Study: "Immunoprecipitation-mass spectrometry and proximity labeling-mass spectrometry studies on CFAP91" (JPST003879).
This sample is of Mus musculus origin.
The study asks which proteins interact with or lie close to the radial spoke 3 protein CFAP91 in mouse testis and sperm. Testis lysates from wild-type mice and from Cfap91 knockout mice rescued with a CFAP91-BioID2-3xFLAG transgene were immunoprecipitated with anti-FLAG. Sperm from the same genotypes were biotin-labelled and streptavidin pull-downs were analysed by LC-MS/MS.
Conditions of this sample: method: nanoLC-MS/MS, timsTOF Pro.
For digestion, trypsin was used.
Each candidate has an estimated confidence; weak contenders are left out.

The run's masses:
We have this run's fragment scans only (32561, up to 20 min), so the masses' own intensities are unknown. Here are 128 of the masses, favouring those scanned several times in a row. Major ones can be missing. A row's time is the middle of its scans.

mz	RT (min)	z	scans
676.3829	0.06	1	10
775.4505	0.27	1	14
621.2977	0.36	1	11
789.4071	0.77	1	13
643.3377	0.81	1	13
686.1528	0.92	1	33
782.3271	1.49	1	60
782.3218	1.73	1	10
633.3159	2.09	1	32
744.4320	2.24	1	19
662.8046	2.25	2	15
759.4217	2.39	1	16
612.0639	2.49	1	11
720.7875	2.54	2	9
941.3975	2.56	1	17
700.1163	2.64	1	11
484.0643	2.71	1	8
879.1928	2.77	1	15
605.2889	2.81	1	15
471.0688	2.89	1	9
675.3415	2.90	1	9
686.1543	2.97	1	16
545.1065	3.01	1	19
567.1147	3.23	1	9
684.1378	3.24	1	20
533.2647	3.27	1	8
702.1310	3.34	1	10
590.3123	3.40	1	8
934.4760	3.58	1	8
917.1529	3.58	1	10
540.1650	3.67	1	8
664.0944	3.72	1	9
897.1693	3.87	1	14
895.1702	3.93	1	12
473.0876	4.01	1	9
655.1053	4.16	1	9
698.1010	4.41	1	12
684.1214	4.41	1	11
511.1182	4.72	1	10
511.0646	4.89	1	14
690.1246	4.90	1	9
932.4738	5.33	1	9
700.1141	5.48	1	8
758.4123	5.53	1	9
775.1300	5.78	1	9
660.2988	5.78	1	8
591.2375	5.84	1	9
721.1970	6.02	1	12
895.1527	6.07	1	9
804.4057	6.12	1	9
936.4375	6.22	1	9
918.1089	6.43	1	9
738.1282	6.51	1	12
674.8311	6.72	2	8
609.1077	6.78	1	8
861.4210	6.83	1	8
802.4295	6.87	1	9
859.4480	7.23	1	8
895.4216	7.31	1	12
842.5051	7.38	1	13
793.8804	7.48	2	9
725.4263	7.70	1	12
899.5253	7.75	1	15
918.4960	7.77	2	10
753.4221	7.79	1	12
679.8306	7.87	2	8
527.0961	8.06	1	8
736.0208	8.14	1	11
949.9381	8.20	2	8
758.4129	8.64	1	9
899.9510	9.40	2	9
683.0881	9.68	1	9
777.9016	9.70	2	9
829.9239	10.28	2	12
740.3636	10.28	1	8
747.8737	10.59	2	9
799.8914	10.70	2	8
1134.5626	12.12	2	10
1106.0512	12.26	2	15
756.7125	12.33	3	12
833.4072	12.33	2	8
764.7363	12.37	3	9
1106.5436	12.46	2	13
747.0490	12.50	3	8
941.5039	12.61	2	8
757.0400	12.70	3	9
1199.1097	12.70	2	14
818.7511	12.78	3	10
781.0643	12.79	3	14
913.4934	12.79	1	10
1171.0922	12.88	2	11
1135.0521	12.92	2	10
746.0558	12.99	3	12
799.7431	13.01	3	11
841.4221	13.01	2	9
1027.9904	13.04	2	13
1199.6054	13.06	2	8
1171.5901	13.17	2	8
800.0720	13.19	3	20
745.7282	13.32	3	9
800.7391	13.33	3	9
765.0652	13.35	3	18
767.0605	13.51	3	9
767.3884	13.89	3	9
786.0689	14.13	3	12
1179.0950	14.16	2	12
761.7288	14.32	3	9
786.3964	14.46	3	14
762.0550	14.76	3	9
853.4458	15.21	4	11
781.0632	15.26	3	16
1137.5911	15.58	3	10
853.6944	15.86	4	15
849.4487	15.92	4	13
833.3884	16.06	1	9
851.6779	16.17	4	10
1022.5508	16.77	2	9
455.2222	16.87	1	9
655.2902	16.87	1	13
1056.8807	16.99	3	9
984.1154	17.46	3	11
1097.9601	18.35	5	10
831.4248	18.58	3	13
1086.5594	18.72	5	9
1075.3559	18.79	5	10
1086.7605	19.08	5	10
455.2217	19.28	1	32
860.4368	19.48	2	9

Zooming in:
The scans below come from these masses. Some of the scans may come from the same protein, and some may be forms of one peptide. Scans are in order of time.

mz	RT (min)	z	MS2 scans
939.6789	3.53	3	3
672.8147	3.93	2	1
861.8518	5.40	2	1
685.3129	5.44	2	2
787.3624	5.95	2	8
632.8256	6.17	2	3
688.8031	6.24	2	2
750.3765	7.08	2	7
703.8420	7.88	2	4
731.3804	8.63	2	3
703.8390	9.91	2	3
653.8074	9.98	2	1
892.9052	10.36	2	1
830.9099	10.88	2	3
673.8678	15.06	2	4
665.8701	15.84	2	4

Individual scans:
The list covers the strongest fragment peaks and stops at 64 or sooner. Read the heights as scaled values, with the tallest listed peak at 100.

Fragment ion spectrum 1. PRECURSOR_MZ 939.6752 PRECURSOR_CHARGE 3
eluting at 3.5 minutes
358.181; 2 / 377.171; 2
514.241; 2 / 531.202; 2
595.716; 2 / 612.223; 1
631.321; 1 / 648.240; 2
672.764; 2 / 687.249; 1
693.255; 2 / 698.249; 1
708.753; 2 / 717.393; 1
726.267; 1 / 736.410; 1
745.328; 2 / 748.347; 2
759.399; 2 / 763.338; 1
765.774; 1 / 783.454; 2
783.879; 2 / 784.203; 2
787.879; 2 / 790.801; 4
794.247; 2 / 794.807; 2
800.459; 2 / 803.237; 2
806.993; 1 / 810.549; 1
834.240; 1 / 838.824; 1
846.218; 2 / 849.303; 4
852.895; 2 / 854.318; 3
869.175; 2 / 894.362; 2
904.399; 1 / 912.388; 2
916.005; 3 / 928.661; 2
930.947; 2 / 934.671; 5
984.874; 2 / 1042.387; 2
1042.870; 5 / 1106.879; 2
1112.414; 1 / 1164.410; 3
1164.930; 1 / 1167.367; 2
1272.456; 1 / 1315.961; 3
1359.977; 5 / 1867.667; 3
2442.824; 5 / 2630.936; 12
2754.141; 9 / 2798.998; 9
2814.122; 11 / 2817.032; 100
Sequence: VSSTDDEDTC[+57.0215]QAGC[+57.0215]TEDDETSHSDR
Certainty: very strong
Source protein: Testis-specific protein TSX (Tsx, P70675)
Peak identities: 377.171: y3+, 514.241: y4+, 531.202: y9++, 726.267: y12++, 849.303: b8+, 854.318: y15++, 984.874: y17++, 1042.387: y18++, 1106.879: y19++, 1164.410: y20++, 1272.456: y22++, 1315.961: y23++, 1867.667: y16+, 2442.824: y21+, 2630.936: y23+, 2817.032: p+

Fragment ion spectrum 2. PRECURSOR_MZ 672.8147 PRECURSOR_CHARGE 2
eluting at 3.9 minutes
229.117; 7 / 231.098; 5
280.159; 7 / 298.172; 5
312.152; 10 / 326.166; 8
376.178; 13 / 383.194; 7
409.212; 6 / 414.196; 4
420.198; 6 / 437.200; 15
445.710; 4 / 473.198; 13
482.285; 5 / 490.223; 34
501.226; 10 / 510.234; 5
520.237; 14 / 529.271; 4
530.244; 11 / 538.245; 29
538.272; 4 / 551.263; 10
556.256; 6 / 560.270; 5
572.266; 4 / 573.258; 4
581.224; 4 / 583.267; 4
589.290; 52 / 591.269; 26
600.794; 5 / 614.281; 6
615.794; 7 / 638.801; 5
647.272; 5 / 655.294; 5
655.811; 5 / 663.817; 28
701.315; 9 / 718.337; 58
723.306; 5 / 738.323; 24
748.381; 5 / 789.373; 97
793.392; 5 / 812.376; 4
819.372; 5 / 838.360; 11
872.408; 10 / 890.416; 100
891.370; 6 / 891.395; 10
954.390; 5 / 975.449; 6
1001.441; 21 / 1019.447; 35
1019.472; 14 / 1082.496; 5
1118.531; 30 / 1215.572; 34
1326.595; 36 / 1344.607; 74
Sequence: EPVETAEVNNDK
Certainty: very strong
Source protein: Anamorsin (Ciapin1, Q8WTY4)
Peak identities: 229.117: internal VE, 231.098: internal ET, 298.172: a3+, 326.166: b3+, 376.178: y3+, 414.196: internal AEVN, 437.200: b4-H2O+, 445.710: y8++, 473.198: y4-NH3+, 490.223: y4+, 501.226: y9-H2O++, 510.234: y9++, 538.245: b5-H2O+, 551.263: y10-NH3++, 556.256: b5+, 572.266: y5-NH3+, 589.290: y5+, 663.817: p-H2O++, 701.315: y6-NH3+, 718.337: y6+, 738.323: b7-H2O+, 789.373: y7+, 872.408: y8-H2O+, 890.416: y8+, 1001.441: y9-H2O+, 1019.472: y9+, 1118.531: y10+, 1215.572: y11+

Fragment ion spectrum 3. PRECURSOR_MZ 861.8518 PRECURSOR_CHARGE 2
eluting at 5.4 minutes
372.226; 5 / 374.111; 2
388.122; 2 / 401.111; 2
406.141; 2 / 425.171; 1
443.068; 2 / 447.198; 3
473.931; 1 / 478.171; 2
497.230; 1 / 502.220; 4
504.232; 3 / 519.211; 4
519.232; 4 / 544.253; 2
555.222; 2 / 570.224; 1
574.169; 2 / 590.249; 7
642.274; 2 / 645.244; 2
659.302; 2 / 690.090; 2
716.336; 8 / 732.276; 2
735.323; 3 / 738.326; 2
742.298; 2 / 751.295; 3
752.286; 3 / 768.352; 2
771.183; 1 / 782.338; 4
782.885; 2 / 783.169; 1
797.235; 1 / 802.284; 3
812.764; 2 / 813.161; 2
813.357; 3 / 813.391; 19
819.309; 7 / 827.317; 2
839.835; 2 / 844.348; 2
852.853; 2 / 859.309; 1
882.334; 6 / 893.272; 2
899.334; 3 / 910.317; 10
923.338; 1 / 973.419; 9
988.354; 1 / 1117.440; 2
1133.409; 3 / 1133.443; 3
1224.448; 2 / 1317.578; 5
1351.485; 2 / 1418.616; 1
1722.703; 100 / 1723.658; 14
Sequence: C[+57.0215]SGTLAC[+57.0215]C[+57.0215]PPSC[+57.0215]PQK
Certainty: very strong
Source protein: Late cornified envelope-like proline-rich protein 1 (Lelp1, Q9DAE3)
Peak identities: 372.226: y3+, 388.122: b4-H2O+, 406.141: b4+, 519.232: b5+, 590.249: b6+, 659.302: y11++, 716.336: y6+, 732.276: b7-H2O+, 738.326: y13++, 813.391: y7+, 852.853: p-H2O++, 910.317: b8+, 973.419: y8+, 1133.443: y9+, 1317.578: y11+, 1351.485: b12+, 1418.616: y12+, 1722.703: p+

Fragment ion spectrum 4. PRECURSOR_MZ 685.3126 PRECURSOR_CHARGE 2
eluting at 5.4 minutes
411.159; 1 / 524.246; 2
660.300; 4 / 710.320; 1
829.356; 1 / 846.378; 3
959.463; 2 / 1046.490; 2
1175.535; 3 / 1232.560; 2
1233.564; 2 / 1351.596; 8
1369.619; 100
Sequence: HGESLWNQENR
Certainty: very strong
Source protein: Phosphoglycerate mutase 2 (Pgam2, O70250)
Peak identities: 411.159: b4+, 524.246: b5+, 660.300: y5+, 710.320: b6+, 829.356: y6-NH3+, 846.378: y6+, 959.463: y7+, 1046.490: y8+, 1175.535: y9+, 1232.560: y10+, 1233.564: y10+ iso1, 1369.619: p+

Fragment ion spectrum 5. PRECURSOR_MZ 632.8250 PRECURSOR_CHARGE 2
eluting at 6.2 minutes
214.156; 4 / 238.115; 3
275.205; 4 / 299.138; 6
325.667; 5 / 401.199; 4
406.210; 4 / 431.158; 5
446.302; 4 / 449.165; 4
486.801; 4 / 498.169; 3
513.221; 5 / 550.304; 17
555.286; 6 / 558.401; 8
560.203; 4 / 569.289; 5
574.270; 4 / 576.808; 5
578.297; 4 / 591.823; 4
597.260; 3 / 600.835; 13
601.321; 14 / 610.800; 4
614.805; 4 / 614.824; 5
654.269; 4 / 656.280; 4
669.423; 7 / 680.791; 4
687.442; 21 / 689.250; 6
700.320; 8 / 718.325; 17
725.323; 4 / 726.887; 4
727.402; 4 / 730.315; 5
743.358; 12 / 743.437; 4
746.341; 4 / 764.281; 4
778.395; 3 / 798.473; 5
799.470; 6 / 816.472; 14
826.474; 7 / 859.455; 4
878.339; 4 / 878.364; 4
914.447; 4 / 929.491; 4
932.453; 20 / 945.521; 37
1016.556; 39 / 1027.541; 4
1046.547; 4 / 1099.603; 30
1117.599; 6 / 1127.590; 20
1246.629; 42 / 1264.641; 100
Sequence: M[+15.9949]TAEEEGLLKK
Certainty: very strong
Source protein: L-lactate dehydrogenase C chain (Ldhc, P00342)
Peak identities: 275.205: y2+, 431.158: b4-H2O+, 449.165: b4+, 550.304: y10-H2O++, 558.401: y5+, 560.203: b5-H2O+, 669.423: y6-H2O+, 687.442: y6+, 689.250: b6-H2O+, 764.281: b7+, 798.473: y7-H2O+, 799.470: y7-NH3+, 816.472: y7+, 945.521: y8+, 1016.556: y9+, 1099.603: y10-H2O+, 1117.599: y10+, 1264.641: p+

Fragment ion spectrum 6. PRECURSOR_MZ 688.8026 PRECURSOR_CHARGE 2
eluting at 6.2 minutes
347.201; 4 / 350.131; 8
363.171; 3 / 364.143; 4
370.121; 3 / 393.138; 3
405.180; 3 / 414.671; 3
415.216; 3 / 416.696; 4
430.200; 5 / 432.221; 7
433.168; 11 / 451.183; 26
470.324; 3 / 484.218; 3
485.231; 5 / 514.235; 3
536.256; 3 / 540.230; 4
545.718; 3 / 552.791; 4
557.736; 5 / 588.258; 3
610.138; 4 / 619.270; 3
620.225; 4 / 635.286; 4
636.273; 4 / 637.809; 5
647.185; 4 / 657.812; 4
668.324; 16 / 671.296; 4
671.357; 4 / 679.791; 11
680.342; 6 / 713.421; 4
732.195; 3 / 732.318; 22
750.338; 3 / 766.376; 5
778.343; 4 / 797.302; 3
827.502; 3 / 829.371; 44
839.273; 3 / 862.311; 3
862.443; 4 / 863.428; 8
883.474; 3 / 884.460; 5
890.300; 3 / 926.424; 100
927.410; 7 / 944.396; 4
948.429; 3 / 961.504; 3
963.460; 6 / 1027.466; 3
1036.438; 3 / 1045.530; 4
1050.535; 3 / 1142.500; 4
Sequence: SFDTPPPPM[+15.9949]DEK
Certainty: strong
Source protein: Phosphoglycerate mutase 2 (Pgam2, O70250)
Peak identities: 350.131: b3+, 433.168: b4-H2O+, 451.183: b4+, 514.235: y9++, 636.273: y11-H2O++, 668.324: y6-CH4SO+, 679.791: p-H2O++, 732.318: y6+, 829.371: y7+, 926.424: y8+, 1027.466: y9+, 1142.500: y10+

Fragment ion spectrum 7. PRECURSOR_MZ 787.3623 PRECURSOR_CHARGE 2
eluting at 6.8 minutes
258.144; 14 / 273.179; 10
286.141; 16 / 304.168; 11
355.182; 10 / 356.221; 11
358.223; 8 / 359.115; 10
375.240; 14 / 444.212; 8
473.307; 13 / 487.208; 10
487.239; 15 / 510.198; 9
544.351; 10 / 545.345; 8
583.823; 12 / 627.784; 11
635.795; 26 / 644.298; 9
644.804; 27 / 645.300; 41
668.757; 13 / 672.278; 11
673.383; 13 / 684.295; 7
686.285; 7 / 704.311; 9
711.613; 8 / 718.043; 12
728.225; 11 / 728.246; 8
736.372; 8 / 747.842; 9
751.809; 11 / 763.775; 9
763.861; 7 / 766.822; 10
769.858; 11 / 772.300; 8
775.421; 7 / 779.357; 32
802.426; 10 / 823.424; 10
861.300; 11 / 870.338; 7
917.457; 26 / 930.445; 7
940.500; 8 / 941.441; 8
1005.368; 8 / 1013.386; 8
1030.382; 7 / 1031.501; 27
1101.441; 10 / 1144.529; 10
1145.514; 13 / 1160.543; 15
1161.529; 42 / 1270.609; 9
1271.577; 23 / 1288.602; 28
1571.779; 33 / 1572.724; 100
Sequence: [+57.0215]-DIQENDEEAVQVK
Certainty: moderate
Competing matches: D[+57.0215]IQENDEEAVQVK (very weak)
Localization is not certain.
Source protein: 26S proteasome non-ATPase regulatory subunit 11 (Psmd11, Q8BG32), if the peptide is right
Peak identities (best match): 258.144: a2+, 286.141: b2+, 473.307: y4+, 544.351: y5+, 635.795: y11-H2O++, 644.804: y11++, 645.300: y11++ iso1, 673.383: y6+, 772.300: b6+, 802.426: y7+, 917.457: y8+, 1013.386: b8-NH3+, 1030.382: b8+, 1031.501: y9+, 1101.441: b9+, 1160.543: y10+, 1270.609: y11-H2O+, 1271.577: y11-NH3+, 1288.602: y11+

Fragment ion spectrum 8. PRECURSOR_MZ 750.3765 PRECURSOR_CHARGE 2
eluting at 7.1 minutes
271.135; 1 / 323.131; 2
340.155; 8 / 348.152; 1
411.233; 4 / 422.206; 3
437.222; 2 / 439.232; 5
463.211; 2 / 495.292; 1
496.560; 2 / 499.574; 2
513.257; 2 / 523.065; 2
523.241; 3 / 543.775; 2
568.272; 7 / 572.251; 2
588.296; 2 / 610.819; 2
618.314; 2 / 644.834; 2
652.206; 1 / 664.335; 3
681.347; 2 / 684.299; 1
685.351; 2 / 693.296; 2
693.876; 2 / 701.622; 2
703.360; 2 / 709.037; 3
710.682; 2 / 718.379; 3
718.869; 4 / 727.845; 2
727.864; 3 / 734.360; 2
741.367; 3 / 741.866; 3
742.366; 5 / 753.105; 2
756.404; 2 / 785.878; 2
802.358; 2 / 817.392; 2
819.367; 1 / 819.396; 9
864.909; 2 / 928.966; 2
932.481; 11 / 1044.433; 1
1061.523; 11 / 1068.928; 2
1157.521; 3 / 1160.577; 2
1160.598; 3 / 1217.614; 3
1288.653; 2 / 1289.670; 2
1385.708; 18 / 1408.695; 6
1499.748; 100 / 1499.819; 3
Sequence: [+57.0215]-GPAGVELNSM[+15.9949]QPVK
Certainty: strong
Source protein: Solute carrier family 2, facilitated glucose transporter member 3 (Slc2a3, P32037)
Peak identities: 340.155: b4+, 411.233: a5+, 439.232: b5+, 568.272: b6+, 644.834: y12++, 681.347: b7+, 718.379: p-CH4SO++, 741.367: p-H2O++, 741.866: p-NH3++, 742.366: p-NH3++ iso1, 819.396: y7+, 932.481: y8+, 1061.523: y9+, 1157.521: b11+, 1160.598: y10+, 1217.614: y11+, 1288.653: y12+, 1385.708: y13+, 1499.748: p+

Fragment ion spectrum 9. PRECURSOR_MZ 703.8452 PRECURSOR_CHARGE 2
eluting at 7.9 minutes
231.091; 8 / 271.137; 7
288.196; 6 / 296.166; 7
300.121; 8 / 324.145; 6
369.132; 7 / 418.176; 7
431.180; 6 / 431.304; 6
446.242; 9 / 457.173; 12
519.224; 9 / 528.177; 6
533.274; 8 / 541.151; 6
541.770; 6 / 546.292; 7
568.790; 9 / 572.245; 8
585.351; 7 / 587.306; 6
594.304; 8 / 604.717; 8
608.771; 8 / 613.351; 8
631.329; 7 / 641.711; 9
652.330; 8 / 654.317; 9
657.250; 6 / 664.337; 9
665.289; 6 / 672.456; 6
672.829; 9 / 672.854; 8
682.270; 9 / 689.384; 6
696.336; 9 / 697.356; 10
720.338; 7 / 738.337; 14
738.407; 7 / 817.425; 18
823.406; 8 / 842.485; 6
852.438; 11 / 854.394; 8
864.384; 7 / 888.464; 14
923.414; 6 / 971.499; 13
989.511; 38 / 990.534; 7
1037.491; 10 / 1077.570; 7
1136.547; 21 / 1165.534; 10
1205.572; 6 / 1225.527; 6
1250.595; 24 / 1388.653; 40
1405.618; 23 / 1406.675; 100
Sequence: [+57.0215]-VNM[+15.9949]TAEEEGLLK
Certainty: very weak
Source protein: L-lactate dehydrogenase C chain (Ldhc, P00342), if the peptide is right
Peak identities: 271.137: b2+, 418.176: b3+, 519.224: b4+, 572.245: b5-H2O+, 817.425: y7+, 888.464: y8+, 971.499: y9-H2O+, 989.511: y9+, 1136.547: y10+, 1250.595: y11+, 1406.675: p+

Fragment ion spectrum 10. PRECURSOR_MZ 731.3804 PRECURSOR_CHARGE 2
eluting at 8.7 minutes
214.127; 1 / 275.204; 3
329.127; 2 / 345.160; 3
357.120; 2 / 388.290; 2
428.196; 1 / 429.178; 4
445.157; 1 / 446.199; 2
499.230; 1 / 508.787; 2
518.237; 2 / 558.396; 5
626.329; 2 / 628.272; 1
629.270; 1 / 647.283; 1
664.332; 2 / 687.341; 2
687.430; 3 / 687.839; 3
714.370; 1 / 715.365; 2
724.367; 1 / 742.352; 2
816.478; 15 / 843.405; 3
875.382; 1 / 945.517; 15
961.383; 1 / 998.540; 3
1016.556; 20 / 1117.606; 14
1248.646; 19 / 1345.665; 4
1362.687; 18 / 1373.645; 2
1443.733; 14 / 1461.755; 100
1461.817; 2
Against scan 5, the neutral mass is about 197.11 Da heavier. The peaks in common include scan 5's y2+, y5+, y6+, y7+, y8+, y9+ and y10+. Shifted by that mass: scan 5's b7+ to 961.383 (b9+ here).
Sequence: VNMTAEEEGLLKK
Certainty: very strong
Source protein: L-lactate dehydrogenase C chain (Ldhc, P00342)
Peak identities: 275.204: y2+, 345.160: b3+, 388.290: y3+, 428.196: b4-H2O+, 429.178: b4-NH3+, 445.157: internal EEEG, 446.199: b4+, 499.230: b5-H2O+, 508.787: y9++, 558.396: y5+, 628.272: b6-H2O+, 629.270: b6-NH3+, 687.430: y6+, 816.478: y7+, 945.517: y8+, 961.383: b9+, 998.540: y9-H2O+, 1016.556: y9+, 1117.606: y10+, 1248.646: y11+, 1345.665: y12-NH3+, 1362.687: y12+, 1461.755: p+

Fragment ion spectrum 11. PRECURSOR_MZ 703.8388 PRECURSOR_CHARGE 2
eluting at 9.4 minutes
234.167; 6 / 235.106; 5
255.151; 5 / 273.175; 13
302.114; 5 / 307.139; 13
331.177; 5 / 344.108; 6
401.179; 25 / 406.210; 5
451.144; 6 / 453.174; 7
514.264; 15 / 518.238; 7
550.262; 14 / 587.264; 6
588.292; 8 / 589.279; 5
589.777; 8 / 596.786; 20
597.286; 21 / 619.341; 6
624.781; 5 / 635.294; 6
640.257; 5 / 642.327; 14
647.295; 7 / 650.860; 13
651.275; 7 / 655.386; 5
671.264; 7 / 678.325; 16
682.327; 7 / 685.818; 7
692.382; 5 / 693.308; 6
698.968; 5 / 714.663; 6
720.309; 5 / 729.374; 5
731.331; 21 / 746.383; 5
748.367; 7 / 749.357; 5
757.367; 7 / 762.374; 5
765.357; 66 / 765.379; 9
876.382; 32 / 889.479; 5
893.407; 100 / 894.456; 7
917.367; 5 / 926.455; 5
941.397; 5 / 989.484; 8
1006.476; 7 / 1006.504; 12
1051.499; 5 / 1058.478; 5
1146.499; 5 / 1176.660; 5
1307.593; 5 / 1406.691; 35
Sequence: VDWLQSQSGVC[+57.0215]K
Certainty: very strong
Source protein: A-kinase anchor protein 3 (Akap3, O88987)
Peak identities: 302.114: internal DW, 307.139: y2+, 401.179: b3+, 406.210: y3+, 514.264: b4+, 550.262: y5+, 596.786: y10++, 597.286: y10++ iso1, 642.327: b5+, 678.325: y6+, 765.357: y7+, 876.382: y8-NH3+, 893.407: y8+, 926.455: b8-H2O+, 989.484: y9-NH3+, 1006.504: y9+, 1307.593: y11+

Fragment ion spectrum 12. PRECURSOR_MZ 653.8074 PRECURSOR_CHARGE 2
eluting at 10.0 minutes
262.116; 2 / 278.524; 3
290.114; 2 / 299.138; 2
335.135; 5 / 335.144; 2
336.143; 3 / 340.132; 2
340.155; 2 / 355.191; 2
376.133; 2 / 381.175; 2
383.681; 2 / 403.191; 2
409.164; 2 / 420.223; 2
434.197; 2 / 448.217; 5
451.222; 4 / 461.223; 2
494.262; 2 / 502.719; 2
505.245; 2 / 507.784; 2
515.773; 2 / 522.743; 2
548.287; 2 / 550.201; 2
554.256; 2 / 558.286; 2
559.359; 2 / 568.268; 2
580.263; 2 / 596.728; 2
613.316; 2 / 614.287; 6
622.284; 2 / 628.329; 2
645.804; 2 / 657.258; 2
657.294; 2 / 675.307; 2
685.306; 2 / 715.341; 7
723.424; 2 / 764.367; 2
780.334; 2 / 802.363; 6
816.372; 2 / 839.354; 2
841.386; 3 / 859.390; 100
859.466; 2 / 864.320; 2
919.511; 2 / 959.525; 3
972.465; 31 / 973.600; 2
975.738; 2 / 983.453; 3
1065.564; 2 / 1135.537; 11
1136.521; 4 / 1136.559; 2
Sequence: [+57.0215]-GGYIGSTYFER
Certainty: moderate
Source protein: NEDD8-conjugating enzyme Ubc12 (Ube2m, P61082), if the peptide is right
Peak identities: 335.135: b3+, 420.223: a4+, 434.197: y3-NH3+, 448.217: b4+, 451.222: y3+, 505.245: b5+, 568.268: y9++, 614.287: y4+, 675.307: b7-H2O+, 715.341: y5+, 802.363: y6+, 841.386: y7-H2O+, 859.390: y7+, 972.465: y8+, 1135.537: y9+

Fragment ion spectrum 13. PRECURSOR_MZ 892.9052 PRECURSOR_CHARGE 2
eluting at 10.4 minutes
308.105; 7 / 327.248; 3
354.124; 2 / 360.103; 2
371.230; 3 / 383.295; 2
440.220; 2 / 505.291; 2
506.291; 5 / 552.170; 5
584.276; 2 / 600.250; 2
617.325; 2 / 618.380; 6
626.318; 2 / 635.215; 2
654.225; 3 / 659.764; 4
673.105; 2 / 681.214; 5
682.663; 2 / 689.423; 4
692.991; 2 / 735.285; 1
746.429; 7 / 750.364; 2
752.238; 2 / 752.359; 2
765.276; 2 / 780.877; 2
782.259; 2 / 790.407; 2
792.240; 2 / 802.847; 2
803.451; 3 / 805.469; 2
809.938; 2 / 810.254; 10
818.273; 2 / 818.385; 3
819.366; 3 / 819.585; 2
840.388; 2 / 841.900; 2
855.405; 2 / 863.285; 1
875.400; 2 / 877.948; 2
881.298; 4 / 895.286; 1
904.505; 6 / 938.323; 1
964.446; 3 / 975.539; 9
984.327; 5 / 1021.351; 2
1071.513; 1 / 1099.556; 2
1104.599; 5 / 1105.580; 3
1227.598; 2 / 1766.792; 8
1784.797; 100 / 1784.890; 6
Sequence: FC[+57.0215]EDEEATGGALSGLTK
Certainty: very strong
Source protein: A-kinase anchor protein 3 (Akap3, O88987)
Peak identities: 308.105: b2+, 371.230: internal LSGL, 505.291: y5+, 552.170: b4+, 617.325: y13++, 618.380: y6+, 681.214: b5+, 689.423: y7+, 746.429: y8+, 782.259: a6+, 792.240: b6-H2O+, 803.451: y9+, 810.254: b6+, 819.366: y16++, 863.285: b7-H2O+, 881.298: b7+, 904.505: y10+, 975.539: y11+, 1021.351: b9-H2O+, 1104.599: y12+, 1784.797: p+

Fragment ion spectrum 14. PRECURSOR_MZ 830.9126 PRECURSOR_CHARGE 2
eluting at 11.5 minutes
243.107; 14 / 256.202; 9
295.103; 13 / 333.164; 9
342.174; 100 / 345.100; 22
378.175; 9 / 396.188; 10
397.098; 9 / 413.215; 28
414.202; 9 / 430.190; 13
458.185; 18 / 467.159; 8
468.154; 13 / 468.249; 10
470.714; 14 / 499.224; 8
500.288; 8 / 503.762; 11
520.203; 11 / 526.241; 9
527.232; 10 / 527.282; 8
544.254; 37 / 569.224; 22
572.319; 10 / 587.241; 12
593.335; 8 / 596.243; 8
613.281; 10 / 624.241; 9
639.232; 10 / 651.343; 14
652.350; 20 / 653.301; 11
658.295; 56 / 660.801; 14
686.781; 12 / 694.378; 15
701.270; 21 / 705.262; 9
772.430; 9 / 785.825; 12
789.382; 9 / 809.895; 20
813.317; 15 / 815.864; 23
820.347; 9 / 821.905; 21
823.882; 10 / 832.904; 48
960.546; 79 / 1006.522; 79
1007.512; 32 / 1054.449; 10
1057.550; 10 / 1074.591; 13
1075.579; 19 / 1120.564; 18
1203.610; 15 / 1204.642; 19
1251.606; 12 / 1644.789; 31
Sequence: [+57.0215]-DGDLENPVLYNGAVK
Certainty: very weak
Source protein: Endoplasmic reticulum resident protein 29 (Erp29, P57759), if the peptide is right
Peak identities: 345.100: b3+, 430.190: a4+, 458.185: b4+, 651.343: y6+, 701.270: b6+, 821.905: p-H2O++, 960.546: y9+, 1074.591: y10+

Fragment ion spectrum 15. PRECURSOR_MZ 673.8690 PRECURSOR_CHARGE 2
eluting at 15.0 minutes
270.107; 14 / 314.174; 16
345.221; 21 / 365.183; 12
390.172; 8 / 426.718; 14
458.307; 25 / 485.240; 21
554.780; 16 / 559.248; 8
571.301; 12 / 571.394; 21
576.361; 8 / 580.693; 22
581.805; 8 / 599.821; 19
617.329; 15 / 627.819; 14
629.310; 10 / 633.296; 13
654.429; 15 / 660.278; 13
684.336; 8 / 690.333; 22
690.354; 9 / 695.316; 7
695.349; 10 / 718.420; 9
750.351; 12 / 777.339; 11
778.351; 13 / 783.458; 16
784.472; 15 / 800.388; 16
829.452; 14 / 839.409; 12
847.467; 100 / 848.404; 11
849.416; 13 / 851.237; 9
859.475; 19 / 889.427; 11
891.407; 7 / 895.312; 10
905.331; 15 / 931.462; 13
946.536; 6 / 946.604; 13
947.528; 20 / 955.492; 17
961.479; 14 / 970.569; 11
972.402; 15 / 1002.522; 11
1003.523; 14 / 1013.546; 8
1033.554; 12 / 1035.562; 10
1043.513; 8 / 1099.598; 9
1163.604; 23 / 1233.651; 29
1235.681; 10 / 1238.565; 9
Sequence: IAESVEM[+15.9949]LILGR
Certainty: very strong
Source protein: Solute carrier family 2, facilitated glucose transporter member 3 (Slc2a3, P32037)
Peak identities: 314.174: b3+, 345.221: y3+, 458.307: y4+, 571.394: y5+, 581.805: y10++, 617.329: y11++, 629.310: b6+, 654.429: y6-CH4SO+, 718.420: y6+, 829.452: y7-H2O+, 847.467: y7+, 889.427: b8+, 946.536: y8+, 1002.522: b9+, 1033.554: y9+, 1233.651: y11+

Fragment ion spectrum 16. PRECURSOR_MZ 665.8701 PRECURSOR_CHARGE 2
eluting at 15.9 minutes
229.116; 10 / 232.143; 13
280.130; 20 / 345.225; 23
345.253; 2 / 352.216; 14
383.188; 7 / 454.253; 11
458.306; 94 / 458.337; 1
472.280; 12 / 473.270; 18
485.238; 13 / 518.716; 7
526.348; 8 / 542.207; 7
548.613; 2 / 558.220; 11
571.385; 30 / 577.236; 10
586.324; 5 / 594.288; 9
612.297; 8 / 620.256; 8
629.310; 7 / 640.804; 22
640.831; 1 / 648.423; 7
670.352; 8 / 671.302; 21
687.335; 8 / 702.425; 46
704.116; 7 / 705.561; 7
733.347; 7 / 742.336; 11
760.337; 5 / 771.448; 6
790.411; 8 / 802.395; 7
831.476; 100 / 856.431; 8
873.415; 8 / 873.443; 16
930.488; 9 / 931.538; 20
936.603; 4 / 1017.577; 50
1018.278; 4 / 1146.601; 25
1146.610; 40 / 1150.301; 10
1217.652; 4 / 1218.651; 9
Compared with scan 15, this peptide measures about 16.00 Da lighter. Shared peaks include scan 15's b6+, y3+, y4+ and y5+. Moved by the same mass: that scan's b8+ to 873.443, y6+ to 702.425, y7+ to 831.476, y9+ to 1017.577, y11+ to 1217.652.
Sequence: IAESVEMLILGR
Certainty: very strong
Source protein: Solute carrier family 2, facilitated glucose transporter member 3 (Slc2a3, P32037)
Peak identities: 229.116: internal VE, 232.143: y2+, 345.225: y3+, 383.188: b4-H2O+, 458.306: y4+, 571.385: y5+, 629.310: b6+, 702.425: y6+, 742.336: b7-H2O+, 831.476: y7+, 873.443: b8+, 1017.577: y9+, 1146.610: y10+, 1217.652: y11+

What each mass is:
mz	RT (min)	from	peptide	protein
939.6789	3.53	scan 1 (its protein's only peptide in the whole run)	VSSTDDEDTC[+57.0215]QAGC[+57.0215]TEDDETSHSDR	Tsx (rests on one peptide)
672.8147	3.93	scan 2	EPVETAEVNNDK	Ciapin1
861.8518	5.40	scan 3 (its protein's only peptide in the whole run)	C[+57.0215]SGTLAC[+57.0215]C[+57.0215]PPSC[+57.0215]PQK	Lelp1 (rests on one peptide)
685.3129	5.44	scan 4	HGESLWNQENR	Pgam2
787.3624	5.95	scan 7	[+57.0215]-DIQENDEEAVQVK (uncertain)	Psmd11, if the peptide is right
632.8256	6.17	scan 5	M[+15.9949]TAEEEGLLKK	Ldhc
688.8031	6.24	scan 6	SFDTPPPPM[+15.9949]DEK	Pgam2
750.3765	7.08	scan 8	[+57.0215]-GPAGVELNSM[+15.9949]QPVK	Slc2a3
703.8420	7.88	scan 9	[+57.0215]-VNM[+15.9949]TAEEEGLLK (only a guess)	Ldhc, if the peptide is right
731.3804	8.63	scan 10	VNMTAEEEGLLKK	Ldhc
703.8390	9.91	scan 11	VDWLQSQSGVC[+57.0215]K	Akap3
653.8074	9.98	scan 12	[+57.0215]-GGYIGSTYFER (uncertain)	Ube2m, if the peptide is right
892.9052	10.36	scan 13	FC[+57.0215]EDEEATGGALSGLTK	Akap3
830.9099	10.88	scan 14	[+57.0215]-DGDLENPVLYNGAVK (only a guess)	Erp29, if the peptide is right
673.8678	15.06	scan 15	IAESVEM[+15.9949]LILGR	Slc2a3
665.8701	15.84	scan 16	IAESVEMLILGR	Slc2a3

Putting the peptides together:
- Scans 4 and 6: 2 peptides of Phosphoglycerate mutase 2 (Pgam2, O70250). These scans cover residues 11-21 and 118-129 of its 253 residues.
- Scans 5 and 10: 2 peptides of L-lactate dehydrogenase C chain (Ldhc, P00342). These scans cover residues 306-318 of its 332 residues. Scan 9 may belong here too.
- Scans 8, 15 and 16: 2 peptides of Solute carrier family 2, facilitated glucose transporter member 3 (Slc2a3, P32037). These scans cover residues 113-124 and 474-487 of its 493 residues.
- Scans 11 and 13: 2 peptides of A-kinase anchor protein 3 (Akap3, O88987). These scans cover residues 5-16 and 650-666 of its 864 residues.